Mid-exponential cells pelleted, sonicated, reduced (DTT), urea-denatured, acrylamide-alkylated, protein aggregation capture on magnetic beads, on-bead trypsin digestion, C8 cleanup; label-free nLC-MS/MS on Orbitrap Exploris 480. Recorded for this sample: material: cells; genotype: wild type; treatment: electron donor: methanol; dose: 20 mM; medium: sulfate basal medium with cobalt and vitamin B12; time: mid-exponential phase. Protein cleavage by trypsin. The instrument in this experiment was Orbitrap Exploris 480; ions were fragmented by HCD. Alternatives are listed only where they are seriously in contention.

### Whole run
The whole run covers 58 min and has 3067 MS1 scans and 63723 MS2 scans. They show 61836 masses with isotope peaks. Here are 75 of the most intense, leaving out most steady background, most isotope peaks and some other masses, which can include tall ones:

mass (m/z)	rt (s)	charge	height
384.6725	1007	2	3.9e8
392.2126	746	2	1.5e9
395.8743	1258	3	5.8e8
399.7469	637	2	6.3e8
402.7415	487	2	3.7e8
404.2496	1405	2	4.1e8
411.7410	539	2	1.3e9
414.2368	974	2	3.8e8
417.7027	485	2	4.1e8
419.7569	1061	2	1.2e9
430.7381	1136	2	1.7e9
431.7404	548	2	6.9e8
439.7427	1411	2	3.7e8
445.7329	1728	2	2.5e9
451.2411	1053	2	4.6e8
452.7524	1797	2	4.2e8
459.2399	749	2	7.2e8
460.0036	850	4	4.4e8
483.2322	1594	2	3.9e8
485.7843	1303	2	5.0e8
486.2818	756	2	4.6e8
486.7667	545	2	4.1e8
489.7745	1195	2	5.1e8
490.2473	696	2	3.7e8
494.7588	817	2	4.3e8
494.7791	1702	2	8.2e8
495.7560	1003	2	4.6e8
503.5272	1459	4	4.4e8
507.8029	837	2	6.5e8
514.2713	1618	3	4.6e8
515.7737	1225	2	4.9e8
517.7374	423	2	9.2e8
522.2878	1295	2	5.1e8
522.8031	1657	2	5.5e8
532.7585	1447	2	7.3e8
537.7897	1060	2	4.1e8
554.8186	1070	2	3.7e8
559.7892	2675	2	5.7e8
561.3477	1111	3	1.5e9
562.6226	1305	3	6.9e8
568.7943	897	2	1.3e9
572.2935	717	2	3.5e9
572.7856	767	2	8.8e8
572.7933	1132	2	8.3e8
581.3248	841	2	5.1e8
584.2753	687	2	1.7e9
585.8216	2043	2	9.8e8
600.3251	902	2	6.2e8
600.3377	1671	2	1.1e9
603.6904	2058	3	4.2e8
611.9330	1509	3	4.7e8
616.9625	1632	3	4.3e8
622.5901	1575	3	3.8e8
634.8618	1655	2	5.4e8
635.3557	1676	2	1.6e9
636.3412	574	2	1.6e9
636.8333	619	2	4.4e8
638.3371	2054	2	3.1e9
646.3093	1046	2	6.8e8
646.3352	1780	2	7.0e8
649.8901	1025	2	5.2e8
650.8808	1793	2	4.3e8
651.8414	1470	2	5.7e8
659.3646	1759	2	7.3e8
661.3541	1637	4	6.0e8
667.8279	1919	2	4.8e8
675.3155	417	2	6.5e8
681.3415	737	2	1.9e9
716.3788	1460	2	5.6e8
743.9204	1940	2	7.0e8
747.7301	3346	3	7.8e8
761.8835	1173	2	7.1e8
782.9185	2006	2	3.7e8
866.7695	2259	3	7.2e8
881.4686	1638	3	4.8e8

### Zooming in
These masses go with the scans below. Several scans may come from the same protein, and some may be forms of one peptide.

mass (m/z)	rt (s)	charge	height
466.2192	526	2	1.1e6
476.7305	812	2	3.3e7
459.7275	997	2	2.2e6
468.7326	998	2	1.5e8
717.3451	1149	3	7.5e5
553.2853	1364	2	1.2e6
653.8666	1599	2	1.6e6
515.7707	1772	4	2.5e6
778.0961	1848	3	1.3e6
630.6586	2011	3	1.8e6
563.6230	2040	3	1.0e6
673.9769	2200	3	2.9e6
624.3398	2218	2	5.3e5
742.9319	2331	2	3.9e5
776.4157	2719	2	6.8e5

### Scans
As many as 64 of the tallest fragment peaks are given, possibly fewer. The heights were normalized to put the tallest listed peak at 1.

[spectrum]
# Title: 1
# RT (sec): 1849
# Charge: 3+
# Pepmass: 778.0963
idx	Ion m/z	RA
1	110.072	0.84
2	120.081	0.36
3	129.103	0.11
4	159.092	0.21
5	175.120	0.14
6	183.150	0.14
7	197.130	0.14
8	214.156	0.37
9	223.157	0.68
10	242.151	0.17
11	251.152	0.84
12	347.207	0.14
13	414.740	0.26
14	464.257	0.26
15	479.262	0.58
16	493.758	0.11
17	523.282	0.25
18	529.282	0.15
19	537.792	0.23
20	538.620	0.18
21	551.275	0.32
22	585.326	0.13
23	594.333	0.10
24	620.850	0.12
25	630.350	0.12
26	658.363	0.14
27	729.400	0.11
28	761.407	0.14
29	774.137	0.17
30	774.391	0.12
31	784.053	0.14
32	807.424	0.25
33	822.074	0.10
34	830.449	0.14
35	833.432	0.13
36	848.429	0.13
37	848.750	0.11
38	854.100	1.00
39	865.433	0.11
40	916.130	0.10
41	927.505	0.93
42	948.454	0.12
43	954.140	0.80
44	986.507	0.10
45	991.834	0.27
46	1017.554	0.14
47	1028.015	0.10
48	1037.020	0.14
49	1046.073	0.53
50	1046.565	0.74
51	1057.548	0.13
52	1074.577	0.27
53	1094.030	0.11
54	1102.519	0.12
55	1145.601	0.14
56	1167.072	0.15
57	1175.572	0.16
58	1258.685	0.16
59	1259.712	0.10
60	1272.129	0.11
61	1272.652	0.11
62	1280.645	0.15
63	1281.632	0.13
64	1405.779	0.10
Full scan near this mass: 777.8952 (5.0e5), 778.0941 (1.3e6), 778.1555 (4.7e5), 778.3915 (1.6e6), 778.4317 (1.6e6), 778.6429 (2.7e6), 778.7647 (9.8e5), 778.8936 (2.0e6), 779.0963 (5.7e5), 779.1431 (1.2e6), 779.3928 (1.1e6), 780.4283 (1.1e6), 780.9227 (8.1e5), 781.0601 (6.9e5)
Interpreted peaks: 927.505 y9 | 1046.073 y20^2 | 214.156 a2 | 120.081 F immonium | 1074.577 b10 | 464.257 y9^2 | 537.792 b10^2 | 242.151 b2 | 1258.685 b12 | 529.282 b10-17^2 | 830.449 y8 | 1145.601 y11 | 658.363 y6 | 175.120 y1 | 585.326 b11-18^2 | 1057.548 b10-17 | 620.850 b12-18^2 | 729.400 y7 | 493.758 b9-17^2 | 1405.779 b13 | 986.507 b9-17 | 594.333 b11^2
Peptide matches: {"QLPDRPPQAALAFPTALNGAQR": "90%"}
Protein: Pilus assembly protein PilZ (C3Y92_00030, A0A4P6HG45, Solidesulfovibrio carbinolicus)

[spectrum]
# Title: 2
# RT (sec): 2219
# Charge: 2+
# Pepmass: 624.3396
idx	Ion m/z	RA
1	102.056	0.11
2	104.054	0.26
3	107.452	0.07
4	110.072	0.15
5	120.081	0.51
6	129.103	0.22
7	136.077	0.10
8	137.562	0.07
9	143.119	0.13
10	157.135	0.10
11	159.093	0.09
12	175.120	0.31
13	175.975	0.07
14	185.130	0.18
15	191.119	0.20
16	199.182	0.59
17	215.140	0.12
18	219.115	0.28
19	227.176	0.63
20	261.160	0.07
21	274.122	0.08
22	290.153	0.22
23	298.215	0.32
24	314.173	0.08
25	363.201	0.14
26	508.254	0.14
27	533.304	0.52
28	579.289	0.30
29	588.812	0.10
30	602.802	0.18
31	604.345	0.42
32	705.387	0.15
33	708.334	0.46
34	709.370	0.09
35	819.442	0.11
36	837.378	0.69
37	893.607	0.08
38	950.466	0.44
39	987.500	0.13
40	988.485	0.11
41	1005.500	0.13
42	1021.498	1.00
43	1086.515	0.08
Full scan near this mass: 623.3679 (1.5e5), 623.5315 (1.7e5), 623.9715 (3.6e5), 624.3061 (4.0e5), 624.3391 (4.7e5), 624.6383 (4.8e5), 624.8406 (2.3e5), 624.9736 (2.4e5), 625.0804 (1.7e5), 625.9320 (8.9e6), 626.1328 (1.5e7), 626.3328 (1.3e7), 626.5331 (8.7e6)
Interpreted peaks: 1021.498 y9 | 837.378 y7 | 227.176 b2 | 199.182 a2 | 120.081 F immonium | 708.334 y6 | 950.466 y8 | 298.215 b3 | 175.120 y1 | 579.289 y5 | 290.153 y5^2 | 185.130 internal-LA | 508.254 y4 | 102.056 E immonium | 157.135 internal-LA-28 | 314.173 internal-ALE
Peptide matches: {"LLALEEAFADR": "99%"}
Protein: histidine kinase (C3Y92_19160, A0A4P6HR74, Solidesulfovibrio carbinolicus)
Looks chimeric with: FAAMAEIMGENTAGLSTR, charge 3, m/z 623.97; its peaks: 219.115 b2 | 363.201 y3 | 533.304 y5 | 604.345 y6 | 705.387 y7 | 1005.500 y10

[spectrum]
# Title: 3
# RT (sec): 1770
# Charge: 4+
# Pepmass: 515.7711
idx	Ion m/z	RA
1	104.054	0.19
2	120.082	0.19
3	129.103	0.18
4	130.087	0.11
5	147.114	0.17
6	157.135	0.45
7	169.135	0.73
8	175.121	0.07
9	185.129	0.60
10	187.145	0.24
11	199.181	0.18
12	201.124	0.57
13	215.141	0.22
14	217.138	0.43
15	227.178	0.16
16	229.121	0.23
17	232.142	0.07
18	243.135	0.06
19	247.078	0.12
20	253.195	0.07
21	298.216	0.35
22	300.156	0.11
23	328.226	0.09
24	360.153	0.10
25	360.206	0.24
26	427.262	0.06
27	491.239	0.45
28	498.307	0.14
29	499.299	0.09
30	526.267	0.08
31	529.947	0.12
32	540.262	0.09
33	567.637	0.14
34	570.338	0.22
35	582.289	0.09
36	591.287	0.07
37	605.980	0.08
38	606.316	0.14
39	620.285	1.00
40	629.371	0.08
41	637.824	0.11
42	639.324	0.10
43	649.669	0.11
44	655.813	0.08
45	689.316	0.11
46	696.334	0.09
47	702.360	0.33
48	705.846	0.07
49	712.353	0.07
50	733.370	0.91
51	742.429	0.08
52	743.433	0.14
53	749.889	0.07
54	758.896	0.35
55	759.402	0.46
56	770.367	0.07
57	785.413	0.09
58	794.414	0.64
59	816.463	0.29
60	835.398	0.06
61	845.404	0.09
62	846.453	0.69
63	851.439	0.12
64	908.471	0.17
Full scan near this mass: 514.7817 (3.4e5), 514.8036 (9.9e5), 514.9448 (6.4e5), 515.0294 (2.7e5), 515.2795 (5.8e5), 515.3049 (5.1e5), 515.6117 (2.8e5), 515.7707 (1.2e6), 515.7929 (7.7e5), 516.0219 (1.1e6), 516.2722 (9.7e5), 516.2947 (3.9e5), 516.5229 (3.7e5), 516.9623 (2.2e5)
Interpreted peaks: 794.414 y14^2 | 759.402 y13^2+i | 217.138 a2 | 758.896 y13^2 | 298.216 internal-LAL | 702.360 y12^2 | 360.206 y7-18^2 | 120.082 F immonium | 104.054 M immonium | 129.103 y1-18 | 147.114 y1 | 908.471 y16^2 | 606.316 y16^3+i | 567.637 y15^3 | 529.947 y14^3 | 300.156 internal-DLA | 637.824 y11^2 | 689.316 b12-17^2 | 130.087 y1-17 | 649.669 y17^3 | 360.153 b3 | 785.413 y14-18^2 | 526.267 b5-18 | 605.980 y16^3 | 749.889 y13-18^2
Peptide matches: {"LMDLALEERDHATASFLK": "90%"}
Protein: Ferritin (C3Y92_07995, A0A4P6HJX0, Solidesulfovibrio carbinolicus)

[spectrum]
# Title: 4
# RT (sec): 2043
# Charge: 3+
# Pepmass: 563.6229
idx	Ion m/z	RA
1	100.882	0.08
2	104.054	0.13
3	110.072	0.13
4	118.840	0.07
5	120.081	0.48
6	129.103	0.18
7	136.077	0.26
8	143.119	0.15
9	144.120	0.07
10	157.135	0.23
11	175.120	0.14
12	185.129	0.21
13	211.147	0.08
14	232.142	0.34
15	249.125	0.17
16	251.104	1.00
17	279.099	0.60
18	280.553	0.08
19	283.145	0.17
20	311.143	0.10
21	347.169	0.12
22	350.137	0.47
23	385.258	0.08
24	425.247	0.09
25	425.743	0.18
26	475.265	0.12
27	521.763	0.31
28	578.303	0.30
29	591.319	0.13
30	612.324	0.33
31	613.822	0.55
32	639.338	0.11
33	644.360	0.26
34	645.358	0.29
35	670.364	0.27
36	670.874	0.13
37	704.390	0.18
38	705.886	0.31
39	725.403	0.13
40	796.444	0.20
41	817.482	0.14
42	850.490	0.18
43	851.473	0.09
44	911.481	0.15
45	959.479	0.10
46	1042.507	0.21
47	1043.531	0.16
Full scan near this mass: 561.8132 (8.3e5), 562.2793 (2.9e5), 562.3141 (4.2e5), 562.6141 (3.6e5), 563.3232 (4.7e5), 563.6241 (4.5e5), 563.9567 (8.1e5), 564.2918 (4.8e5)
Interpreted peaks: 251.104 a2 | 279.099 b2 | 613.822 y11^2 | 350.137 b3 | 232.142 y2 | 612.324 y5 | 521.763 y9^2 | 705.886 y13^2 | 578.303 y10^2 | 670.364 y12^2 | 136.077 Y immonium | 157.135 internal-AL-28 | 1042.507 y9 | 185.129 internal-AL | 796.444 y7 | 911.481 y8 | 175.120 y1 | 104.054 M immonium | 725.403 y6 | 110.072 H immonium | 475.265 y4 | 347.169 y3
Peptide matches: {"DYALAIMDALHKDGR": "99%"}
Protein: DNA 3'-5' helicase II (C3Y92_08585, A0A4V0YQS1, Solidesulfovibrio carbinolicus)

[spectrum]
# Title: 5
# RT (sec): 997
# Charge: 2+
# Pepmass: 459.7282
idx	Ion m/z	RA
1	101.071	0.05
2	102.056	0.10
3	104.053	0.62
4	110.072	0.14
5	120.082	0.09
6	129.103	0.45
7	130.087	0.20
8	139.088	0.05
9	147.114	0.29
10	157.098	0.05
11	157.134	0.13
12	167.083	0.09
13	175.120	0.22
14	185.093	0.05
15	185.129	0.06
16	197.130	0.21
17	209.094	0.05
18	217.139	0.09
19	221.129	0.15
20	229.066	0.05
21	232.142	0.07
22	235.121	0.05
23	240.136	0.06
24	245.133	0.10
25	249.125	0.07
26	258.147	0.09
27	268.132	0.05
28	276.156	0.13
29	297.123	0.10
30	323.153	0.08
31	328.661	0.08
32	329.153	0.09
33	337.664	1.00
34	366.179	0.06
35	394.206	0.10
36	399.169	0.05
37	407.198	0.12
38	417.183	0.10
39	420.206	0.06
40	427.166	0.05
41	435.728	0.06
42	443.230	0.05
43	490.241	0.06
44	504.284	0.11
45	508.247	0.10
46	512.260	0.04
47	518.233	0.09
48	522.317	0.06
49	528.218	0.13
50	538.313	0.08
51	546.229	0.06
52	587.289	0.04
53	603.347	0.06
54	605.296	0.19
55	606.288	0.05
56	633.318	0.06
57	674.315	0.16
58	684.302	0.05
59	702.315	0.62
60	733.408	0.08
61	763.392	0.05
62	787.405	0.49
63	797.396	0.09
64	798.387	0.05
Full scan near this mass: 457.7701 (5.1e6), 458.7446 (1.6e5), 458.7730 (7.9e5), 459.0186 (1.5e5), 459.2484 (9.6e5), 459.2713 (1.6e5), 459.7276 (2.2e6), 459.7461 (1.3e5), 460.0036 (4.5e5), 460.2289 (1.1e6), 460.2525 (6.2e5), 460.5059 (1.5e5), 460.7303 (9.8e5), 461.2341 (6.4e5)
Interpreted peaks: 337.664 y6^2 | 104.053 M immonium | 787.405 y7 | 129.103 y1-18 | 147.114 y1 | 130.087 y1-17 | 605.296 y5 | 674.315 y6 | 276.156 y2 | 407.198 y3 | 394.206 y7^2 | 102.056 E immonium | 508.247 y4 | 245.133 b2 | 167.083 internal-S[Dehydrated]P | 217.139 a2 | 258.147 y2-18 | 329.153 y6-17^2 | 328.661 y6-18^2 | 490.241 y4-18 | 139.088 internal-S[Dehydrated]P-28 | 399.169 internal-S[Dehydrated]PTM | 268.132 internal-S[Dehydrated]PT | 512.260 b5 | 587.289 y5-18
Peptide matches: {"MLS[Dehydrated]PTMEK": "85%", "none of these": "15%"}
Protein: Ferritin (C3Y92_07995, A0A4P6HJX0, Solidesulfovibrio carbinolicus)

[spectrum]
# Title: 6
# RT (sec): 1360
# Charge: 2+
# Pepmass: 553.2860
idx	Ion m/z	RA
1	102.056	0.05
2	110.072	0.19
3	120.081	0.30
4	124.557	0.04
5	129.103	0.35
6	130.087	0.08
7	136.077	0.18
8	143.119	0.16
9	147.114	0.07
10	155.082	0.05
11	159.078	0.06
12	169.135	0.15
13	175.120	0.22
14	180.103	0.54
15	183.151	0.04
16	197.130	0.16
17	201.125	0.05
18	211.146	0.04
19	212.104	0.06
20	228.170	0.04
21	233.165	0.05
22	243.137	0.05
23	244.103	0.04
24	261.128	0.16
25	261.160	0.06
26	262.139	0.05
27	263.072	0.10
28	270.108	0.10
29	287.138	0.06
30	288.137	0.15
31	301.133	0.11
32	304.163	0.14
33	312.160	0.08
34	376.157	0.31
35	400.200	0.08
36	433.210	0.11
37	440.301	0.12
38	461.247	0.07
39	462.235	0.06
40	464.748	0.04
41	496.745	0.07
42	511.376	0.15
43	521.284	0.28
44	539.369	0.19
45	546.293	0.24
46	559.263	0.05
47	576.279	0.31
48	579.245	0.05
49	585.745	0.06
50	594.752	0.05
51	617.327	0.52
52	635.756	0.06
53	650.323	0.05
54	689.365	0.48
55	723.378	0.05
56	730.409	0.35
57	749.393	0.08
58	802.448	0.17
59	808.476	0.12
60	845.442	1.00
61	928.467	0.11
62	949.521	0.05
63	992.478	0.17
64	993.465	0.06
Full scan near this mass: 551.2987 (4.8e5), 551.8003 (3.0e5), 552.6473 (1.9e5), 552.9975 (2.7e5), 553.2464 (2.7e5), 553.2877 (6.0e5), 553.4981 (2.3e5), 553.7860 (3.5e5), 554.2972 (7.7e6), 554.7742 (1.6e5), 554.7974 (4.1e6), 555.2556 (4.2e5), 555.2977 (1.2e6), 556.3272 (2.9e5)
Interpreted peaks: 845.442 y7 | 617.327 y5 | 730.409 y6 | 376.157 b3 | 521.284 precursor-64^2 | 546.293 y4 | 175.120 y1 | 992.478 y8 | 261.128 b2 | 197.130 b2-64 | 304.163 y2 | 433.210 y3 | 312.160 b3-64 | 496.745 y8^2 | 287.138 y2-17 | 102.056 E immonium
Peptide matches: {"LM[Oxidation]DLALEER": "99%"}
Protein: Ferritin (C3Y92_07995, A0A4P6HJX0, Solidesulfovibrio carbinolicus)

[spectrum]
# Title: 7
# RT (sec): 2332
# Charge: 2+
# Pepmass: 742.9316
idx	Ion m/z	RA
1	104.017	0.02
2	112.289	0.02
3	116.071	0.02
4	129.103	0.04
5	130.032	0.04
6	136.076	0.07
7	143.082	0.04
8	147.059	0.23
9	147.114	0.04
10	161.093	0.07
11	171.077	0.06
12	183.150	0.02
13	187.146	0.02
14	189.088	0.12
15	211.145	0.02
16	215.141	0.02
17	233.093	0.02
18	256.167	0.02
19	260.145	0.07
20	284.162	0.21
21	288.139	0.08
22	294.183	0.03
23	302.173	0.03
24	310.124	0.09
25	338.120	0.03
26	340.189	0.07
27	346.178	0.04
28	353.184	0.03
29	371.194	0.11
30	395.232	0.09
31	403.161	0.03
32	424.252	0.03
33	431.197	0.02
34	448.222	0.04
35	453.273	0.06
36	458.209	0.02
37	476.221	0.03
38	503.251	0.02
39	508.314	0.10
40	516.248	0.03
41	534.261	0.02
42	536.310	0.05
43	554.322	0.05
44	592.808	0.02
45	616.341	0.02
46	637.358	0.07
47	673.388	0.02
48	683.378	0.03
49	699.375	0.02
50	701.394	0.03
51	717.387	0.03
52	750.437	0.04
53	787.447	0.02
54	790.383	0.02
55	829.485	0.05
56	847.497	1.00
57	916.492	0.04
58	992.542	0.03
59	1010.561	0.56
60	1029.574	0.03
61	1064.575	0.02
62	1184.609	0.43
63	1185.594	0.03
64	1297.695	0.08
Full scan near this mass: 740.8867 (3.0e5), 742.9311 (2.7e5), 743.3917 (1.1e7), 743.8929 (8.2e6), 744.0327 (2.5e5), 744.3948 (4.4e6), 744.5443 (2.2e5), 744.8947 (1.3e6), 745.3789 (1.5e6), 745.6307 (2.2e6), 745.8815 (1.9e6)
Interpreted peaks: 916.492 y9 | 1029.574 y10 | 787.447 y8 | 673.388 y7
Peptide matches: {"TGLALIENISAGGLR": "75%", "none of these": "25%"}
Protein: Pilus assembly protein PilZ (C3Y92_00030, A0A4P6HG45, Solidesulfovibrio carbinolicus), if the peptide is right

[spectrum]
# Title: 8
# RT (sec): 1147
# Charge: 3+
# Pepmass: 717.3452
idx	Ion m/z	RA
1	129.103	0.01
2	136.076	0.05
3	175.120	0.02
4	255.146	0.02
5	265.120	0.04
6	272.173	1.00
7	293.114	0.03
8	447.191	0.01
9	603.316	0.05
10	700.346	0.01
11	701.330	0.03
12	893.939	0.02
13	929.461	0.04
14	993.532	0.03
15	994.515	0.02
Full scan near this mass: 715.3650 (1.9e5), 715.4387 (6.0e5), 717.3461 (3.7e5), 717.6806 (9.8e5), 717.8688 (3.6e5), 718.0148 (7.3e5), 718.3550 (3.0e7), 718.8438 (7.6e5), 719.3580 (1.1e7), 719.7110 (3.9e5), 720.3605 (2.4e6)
Interpreted peaks: 136.076 Y immonium | 265.120 a2 | 929.461 y18^2 | 293.114 b2 | 993.532 y9 | 893.939 y17^2 | 129.103 y1-18
Peptide matches: {"YEASGGFDMAKPTVAHGHFK": "60%", "none of these": "40%"}
Protein: Pilus assembly protein PilZ (C3Y92_00030, A0A4P6HG45, Solidesulfovibrio carbinolicus), if the peptide is right

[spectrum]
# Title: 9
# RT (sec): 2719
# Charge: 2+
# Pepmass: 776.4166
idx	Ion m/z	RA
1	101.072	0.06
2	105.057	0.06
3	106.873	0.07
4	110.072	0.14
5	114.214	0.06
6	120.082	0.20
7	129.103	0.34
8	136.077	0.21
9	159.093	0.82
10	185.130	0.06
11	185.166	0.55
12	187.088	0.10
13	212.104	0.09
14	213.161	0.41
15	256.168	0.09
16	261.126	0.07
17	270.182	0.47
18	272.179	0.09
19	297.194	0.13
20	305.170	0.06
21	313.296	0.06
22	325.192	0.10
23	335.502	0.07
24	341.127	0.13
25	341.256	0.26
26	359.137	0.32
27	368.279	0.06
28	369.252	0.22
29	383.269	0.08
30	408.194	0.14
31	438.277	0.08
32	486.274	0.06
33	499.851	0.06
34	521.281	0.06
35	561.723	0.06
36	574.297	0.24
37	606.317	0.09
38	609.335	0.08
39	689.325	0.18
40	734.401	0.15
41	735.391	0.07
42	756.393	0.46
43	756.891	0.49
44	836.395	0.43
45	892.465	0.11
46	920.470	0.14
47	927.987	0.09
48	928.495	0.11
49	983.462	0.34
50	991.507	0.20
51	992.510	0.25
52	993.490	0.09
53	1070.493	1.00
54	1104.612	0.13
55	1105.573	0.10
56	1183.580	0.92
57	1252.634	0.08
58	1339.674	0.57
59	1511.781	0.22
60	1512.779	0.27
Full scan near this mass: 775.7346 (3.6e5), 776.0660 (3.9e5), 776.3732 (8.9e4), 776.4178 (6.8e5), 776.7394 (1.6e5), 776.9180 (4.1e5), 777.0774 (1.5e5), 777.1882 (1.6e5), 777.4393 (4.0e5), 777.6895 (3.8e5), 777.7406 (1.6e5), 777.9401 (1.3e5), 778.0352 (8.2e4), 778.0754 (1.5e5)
Interpreted peaks: 1070.493 y9 | 1183.580 y10 | 1339.674 y12 | 185.166 a2 | 270.182 b3 | 836.395 y7 | 213.161 b2 | 983.462 y8 | 341.256 a4 | 574.297 y5 | 369.252 b4 | 120.082 F immonium | 689.325 y6 | 256.168 internal-VGV | 212.104 internal-NP
Peptide matches: {"LVGVLSFFDSNPTR": "99%"}
Protein: histidine kinase (C3Y92_19160, A0A4P6HR74, Solidesulfovibrio carbinolicus)
Looks chimeric with: GDWIAGTIPYFIAADKGGMVSR, charge 3, m/z 775.73; its peaks: 359.137 b3 | 734.401 y7 | 920.470 y9 | 991.507 y10 | 1511.781 y14

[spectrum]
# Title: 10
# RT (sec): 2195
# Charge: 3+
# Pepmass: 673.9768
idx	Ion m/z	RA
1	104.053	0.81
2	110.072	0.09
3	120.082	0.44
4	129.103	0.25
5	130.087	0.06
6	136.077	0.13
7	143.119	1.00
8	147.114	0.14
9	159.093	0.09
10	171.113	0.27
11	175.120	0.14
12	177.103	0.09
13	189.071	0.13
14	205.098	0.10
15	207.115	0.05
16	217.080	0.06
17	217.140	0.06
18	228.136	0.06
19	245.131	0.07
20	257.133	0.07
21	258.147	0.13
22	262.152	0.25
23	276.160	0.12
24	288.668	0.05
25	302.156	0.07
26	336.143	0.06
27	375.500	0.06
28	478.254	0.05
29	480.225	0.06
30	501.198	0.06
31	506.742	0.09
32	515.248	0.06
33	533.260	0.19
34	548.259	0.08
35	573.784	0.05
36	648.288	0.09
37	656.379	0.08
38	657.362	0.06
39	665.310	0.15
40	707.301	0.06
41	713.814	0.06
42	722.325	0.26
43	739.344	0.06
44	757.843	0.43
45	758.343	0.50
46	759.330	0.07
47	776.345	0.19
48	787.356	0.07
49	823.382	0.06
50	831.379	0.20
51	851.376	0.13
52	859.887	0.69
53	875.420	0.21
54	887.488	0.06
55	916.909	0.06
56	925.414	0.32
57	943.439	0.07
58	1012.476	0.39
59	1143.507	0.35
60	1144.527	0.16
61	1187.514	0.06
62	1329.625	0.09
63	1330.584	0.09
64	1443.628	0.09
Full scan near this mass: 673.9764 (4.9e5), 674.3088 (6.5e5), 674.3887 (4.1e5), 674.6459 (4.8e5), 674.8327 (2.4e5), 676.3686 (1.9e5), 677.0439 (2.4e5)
Interpreted peaks: 143.119 a2 | 104.053 M immonium | 859.887 y14^2 | 758.343 y6-18 | 120.082 F immonium | 757.843 y12^2 | 1012.476 y8 | 1143.507 y9 | 925.414 y15^2 | 171.113 b2 | 722.325 y11^2 | 129.103 y1-18 | 875.420 y7 | 831.379 y13^2 | 533.260 y4 | 776.345 y6 | 665.310 y10^2 | 147.114 y1 | 189.071 internal-MG | 851.376 y14-17^2 | 258.147 y2-18 | 276.160 y2 | 205.098 internal-GF | 110.072 H immonium | 506.742 y8^2 | 648.288 y5 | 1443.628 y11 | 177.103 internal-GF-28 | 159.093 W immonium | 245.131 internal-LM | 759.330 y6-17 | 302.156 b3 | 713.814 y11-17^2 | 916.909 y15-17^2 | 336.143 internal-MGF | 130.087 y1-17 | 217.140 internal-LM-28 | 501.198 internal-QDQE | 480.225 internal-HVQD | 515.248 y4-18 | 228.136 internal-VQ
Peptide matches: {"GLMGFANWMHVQDQEEK": "99%"}
Protein: Ferritin (C3Y92_07995, A0A4P6HJX0, Solidesulfovibrio carbinolicus)

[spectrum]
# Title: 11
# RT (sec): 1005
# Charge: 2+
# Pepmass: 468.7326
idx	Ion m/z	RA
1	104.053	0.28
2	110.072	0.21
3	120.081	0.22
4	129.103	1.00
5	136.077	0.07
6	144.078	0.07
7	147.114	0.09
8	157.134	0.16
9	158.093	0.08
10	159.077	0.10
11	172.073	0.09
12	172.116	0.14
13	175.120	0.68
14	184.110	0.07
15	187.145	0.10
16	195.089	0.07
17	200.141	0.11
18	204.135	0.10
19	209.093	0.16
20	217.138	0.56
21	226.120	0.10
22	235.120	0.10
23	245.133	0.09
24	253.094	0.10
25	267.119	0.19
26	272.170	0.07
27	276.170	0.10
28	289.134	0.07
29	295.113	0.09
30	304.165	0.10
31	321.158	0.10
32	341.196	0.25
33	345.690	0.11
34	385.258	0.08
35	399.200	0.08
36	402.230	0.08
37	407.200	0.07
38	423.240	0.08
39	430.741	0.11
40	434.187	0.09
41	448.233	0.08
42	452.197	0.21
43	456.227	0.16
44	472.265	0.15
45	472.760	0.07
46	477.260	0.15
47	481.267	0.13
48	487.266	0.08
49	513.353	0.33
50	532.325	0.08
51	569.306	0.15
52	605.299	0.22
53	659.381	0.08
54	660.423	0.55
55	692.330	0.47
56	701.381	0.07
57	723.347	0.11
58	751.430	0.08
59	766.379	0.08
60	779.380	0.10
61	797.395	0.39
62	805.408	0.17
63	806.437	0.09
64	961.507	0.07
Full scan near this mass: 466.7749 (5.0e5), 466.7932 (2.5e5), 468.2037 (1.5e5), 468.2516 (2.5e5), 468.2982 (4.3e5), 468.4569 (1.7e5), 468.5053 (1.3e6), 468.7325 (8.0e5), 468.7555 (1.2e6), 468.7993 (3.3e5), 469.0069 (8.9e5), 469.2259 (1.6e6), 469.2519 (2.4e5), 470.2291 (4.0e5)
Compared with scan 5, this peptide measures about 18.01 Da heavier. Recurring here: scan 5's b2, y1, y3 and y5. Shifted by that mass: scan 5's y6 to 692.330, y7 to 805.408.
Interpreted peaks: 129.103 y1-18 | 217.138 a2 | 692.330 y6 | 104.053 M immonium | 605.299 y5 | 805.408 y7 | 245.133 b2 | 147.114 y1 | 407.200 y3
Peptide matches: {"MLSPTMEK": "98%"}
Protein: Ferritin (C3Y92_07995, A0A4P6HJX0, Solidesulfovibrio carbinolicus)

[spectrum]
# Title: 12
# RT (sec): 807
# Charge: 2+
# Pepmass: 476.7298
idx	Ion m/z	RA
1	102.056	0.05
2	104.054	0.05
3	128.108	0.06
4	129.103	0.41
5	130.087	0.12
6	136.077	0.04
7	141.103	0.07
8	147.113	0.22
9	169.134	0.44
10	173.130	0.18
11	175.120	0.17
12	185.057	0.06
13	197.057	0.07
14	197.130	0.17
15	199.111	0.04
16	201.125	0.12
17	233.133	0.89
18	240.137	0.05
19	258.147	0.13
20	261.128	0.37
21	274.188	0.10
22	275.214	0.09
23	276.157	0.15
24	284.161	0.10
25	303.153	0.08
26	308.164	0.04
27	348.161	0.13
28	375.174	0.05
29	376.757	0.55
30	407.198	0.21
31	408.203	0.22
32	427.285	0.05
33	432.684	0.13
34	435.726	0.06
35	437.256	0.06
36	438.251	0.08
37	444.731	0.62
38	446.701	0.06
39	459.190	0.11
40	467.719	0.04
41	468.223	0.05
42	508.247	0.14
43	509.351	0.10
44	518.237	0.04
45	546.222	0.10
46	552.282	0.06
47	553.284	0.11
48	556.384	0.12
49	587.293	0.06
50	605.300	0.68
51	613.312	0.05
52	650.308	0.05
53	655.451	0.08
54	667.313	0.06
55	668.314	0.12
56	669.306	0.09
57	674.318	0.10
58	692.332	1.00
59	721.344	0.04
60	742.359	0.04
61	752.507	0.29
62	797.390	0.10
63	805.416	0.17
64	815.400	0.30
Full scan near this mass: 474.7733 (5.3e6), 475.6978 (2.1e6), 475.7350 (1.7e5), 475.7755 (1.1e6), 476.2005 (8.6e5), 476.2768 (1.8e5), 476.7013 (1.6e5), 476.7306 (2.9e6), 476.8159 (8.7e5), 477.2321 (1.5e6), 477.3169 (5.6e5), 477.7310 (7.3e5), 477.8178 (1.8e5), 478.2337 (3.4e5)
Against scan 11, this peptide measures about 15.99 Da heavier. The peaks in common include scan 11's y1, y3, y5, y6 and y7. Shifted by that mass: scan 11's b2 to 261.128.
Interpreted peaks: 692.332 y6 | 233.133 a2 | 605.300 y5 | 444.731 precursor-64^2 | 129.103 y1-18 | 261.128 b2 | 147.113 y1 | 407.198 y3 | 173.130 internal-LS-28 | 197.130 b2-64 | 805.416 y7 | 276.157 y2 | 508.247 y4 | 348.161 b3 | 258.147 y2-18 | 130.087 y1-17 | 201.125 internal-LS | 459.190 internal-PTME | 284.161 b3-64 | 674.318 y6-18 | 303.153 y5^2 | 587.293 y5-18 | 104.054 M immonium | 102.056 E immonium | 467.719 precursor-18^2
Peptide matches: {"M[Oxidation]LSPTMEK": "99%"}
Protein: Ferritin (C3Y92_07995, A0A4P6HJX0, Solidesulfovibrio carbinolicus)

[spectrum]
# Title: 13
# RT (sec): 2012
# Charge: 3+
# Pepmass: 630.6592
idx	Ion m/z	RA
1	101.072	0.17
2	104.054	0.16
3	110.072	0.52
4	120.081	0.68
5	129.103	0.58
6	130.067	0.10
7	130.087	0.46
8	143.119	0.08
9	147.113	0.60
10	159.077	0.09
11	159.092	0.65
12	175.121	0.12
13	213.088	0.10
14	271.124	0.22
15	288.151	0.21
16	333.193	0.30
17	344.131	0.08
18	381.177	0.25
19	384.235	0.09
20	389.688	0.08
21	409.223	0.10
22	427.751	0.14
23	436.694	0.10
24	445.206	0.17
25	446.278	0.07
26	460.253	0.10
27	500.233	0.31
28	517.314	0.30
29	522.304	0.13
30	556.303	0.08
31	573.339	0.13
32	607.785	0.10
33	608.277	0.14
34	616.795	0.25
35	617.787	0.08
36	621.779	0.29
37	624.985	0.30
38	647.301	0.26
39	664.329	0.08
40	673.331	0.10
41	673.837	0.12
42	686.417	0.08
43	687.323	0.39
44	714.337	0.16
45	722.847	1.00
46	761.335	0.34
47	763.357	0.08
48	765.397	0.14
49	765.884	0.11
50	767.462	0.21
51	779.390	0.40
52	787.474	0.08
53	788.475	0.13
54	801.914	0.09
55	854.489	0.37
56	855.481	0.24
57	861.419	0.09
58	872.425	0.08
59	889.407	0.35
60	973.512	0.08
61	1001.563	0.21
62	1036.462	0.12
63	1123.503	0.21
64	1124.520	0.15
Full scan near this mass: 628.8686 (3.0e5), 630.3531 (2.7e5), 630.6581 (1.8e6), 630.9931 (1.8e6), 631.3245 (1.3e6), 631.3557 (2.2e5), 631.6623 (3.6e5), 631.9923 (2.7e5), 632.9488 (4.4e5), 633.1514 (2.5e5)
Interpreted peaks: 722.847 b12^2 | 120.081 F immonium | 159.092 W immonium | 147.113 y1 | 129.103 y1-18 | 110.072 H immonium | 130.087 y1-17 | 779.390 b13^2 | 687.323 b11^2 | 854.489 y7 | 889.407 b7 | 761.335 b6 | 500.233 b4 | 624.985 precursor-17^3 | 517.314 y4 | 333.193 y2 | 621.779 b10-18^2 | 647.301 b5 | 381.177 b6^2 | 271.124 b2-17 | 1123.503 b9 | 288.151 b2 | 1001.563 y8 | 767.462 y6 | 101.072 Q immonium | 445.206 b7^2 | 714.337 b12-17^2 | 104.054 M immonium | 427.751 y7^2 | 1036.462 b8 | 436.694 b7-17^2 | 409.223 internal-SHIA | 213.088 internal-PD | 801.914 y13^2 | 384.235 y6^2 | 556.303 y9-18^2 | 872.425 b14^2 | 446.278 y3
Peptide matches: {"MRPDFNQFSHIALWK": "99%"}
Protein: Pilus assembly protein PilZ (C3Y92_00030, A0A4P6HG45, Solidesulfovibrio carbinolicus)

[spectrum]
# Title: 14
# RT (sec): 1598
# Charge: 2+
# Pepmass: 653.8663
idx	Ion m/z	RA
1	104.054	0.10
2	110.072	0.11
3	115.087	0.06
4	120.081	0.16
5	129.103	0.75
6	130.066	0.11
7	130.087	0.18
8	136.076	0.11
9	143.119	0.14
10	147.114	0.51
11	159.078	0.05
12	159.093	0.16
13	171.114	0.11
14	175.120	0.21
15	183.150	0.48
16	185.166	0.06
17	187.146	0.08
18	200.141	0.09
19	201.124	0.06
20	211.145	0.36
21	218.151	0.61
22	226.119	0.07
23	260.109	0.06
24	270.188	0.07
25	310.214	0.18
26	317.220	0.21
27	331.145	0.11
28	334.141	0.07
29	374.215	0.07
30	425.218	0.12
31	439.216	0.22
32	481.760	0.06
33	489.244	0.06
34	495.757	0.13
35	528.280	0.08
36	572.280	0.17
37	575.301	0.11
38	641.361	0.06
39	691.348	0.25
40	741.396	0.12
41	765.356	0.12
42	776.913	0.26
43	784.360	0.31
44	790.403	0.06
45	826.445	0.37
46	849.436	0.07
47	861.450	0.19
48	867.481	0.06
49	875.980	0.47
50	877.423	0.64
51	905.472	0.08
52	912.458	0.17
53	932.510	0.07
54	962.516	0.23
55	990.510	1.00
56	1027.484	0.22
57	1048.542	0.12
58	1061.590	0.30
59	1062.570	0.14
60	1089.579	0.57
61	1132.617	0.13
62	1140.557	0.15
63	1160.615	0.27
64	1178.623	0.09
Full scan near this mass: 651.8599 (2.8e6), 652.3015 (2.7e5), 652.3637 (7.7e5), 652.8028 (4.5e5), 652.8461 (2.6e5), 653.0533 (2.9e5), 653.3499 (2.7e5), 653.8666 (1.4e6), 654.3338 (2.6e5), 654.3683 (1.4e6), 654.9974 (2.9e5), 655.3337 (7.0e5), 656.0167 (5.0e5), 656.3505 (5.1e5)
Interpreted peaks: 990.510 b7 | 129.103 y1-18 | 877.423 b6 | 218.151 y2 | 1089.579 b8 | 147.114 y1 | 1160.615 b9 | 691.348 b5 | 962.516 a7 | 439.216 b6^2 | 317.220 y3 | 130.087 y1-17 | 159.093 W immonium | 1132.617 a9 | 495.757 b7^2 | 136.076 Y immonium | 200.141 y2-18 | 528.280 b4 | 201.124 y2-17
Peptide matches: {"LREEYWLVAK": "99%"}
Protein: Pilus assembly protein PilZ (C3Y92_00030, A0A4P6HG45, Solidesulfovibrio carbinolicus)

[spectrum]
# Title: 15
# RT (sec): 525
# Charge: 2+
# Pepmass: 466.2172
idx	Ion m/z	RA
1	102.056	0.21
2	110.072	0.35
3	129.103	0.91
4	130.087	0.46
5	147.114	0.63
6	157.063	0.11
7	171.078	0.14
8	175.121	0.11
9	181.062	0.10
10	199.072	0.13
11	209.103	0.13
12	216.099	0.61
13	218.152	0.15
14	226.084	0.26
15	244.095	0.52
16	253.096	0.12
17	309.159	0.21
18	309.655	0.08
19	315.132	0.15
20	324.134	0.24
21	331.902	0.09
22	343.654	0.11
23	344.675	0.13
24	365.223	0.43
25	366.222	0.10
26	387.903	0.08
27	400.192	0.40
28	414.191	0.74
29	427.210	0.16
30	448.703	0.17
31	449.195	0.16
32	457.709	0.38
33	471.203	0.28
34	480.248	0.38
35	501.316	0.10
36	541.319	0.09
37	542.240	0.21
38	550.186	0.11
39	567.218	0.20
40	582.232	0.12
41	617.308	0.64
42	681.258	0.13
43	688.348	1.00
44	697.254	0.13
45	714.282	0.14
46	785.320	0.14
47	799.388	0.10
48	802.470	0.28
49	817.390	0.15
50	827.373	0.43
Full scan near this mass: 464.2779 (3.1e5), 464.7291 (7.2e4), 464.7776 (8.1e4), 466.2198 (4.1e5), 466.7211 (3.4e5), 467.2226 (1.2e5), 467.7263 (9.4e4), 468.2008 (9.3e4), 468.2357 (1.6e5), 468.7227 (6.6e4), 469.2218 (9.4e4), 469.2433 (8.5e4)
Interpreted peaks: 688.348 y6 | 129.103 y1-18 | 617.308 y5 | 147.114 y1 | 216.099 a2 | 244.095 b2 | 130.087 y1-17 | 365.223 y3 | 400.192 y7-18^2 | 457.709 precursor-17^2 | 480.248 y4 | 110.072 H immonium | 471.203 internal-AHDF | 226.084 b2-18 | 324.134 internal-AHD | 102.056 E immonium | 309.159 y5^2 | 567.218 b5 | 315.132 b3 | 218.152 y2 | 817.390 y7 | 714.282 b6 | 785.320 b7 | 344.675 y6^2 | 209.103 internal-AH | 697.254 b6-17 | 253.096 internal-HD | 550.186 b5-17 | 799.388 y7-18
Peptide matches: {"NEAHDFAK": "90%"}
Protein: Zinc transporter ZupT (zupT, A0A4P6HN08, Solidesulfovibrio carbinolicus)

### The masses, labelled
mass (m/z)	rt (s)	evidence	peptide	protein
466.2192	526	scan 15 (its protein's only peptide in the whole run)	NEAHDFAK	zupT (rests on one peptide)
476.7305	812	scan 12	M[Oxidation]LSPTMEK	Ferritin (A0A4P6HJX0)
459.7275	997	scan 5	MLS[Dehydrated]PTMEK	Ferritin (A0A4P6HJX0)
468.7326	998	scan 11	MLSPTMEK	Ferritin (A0A4P6HJX0)
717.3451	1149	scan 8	YEASGGFDMAKPTVAHGHFK (uncertain)	Pilus assembly protein PilZ (A0A4P6HG45), if the peptide is right
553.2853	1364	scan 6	LM[Oxidation]DLALEER	Ferritin (A0A4P6HJX0)
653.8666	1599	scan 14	LREEYWLVAK	Pilus assembly protein PilZ (A0A4P6HG45)
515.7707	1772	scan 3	LMDLALEERDHATASFLK	Ferritin (A0A4P6HJX0)
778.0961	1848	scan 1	QLPDRPPQAALAFPTALNGAQR	Pilus assembly protein PilZ (A0A4P6HG45)
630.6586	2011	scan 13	MRPDFNQFSHIALWK	Pilus assembly protein PilZ (A0A4P6HG45)
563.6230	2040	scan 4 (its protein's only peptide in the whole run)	DYALAIMDALHKDGR	DNA 3'-5' helicase II (A0A4V0YQS1) (rests on one peptide)
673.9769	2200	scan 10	GLMGFANWMHVQDQEEK	Ferritin (A0A4P6HJX0)
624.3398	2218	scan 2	LLALEEAFADR	histidine kinase (A0A4P6HR74)
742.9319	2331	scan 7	TGLALIENISAGGLR (uncertain)	Pilus assembly protein PilZ (A0A4P6HG45), if the peptide is right
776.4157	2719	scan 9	LVGVLSFFDSNPTR	histidine kinase (A0A4P6HR74)

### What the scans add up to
- Scans 1, 13 and 14: 3 peptides of Pilus assembly protein PilZ (C3Y92_00030, A0A4P6HG45, Solidesulfovibrio carbinolicus). These scans cover residues 110-131, 137-151 and 220-229 of its 291 residues. Scans 7 and 8 may belong here too.
- Scans 2 and 9: 2 peptides of histidine kinase (C3Y92_19160, A0A4P6HR74, Solidesulfovibrio carbinolicus). These scans cover residues 14-24 and 210-223 of its 501 residues.
- Scans 3, 5, 6, 10, 11 and 12: 4 peptides of Ferritin (C3Y92_07995, A0A4P6HJX0, Solidesulfovibrio carbinolicus). These scans cover residues 1-8, 35-51 and 104-121 of its 169 residues.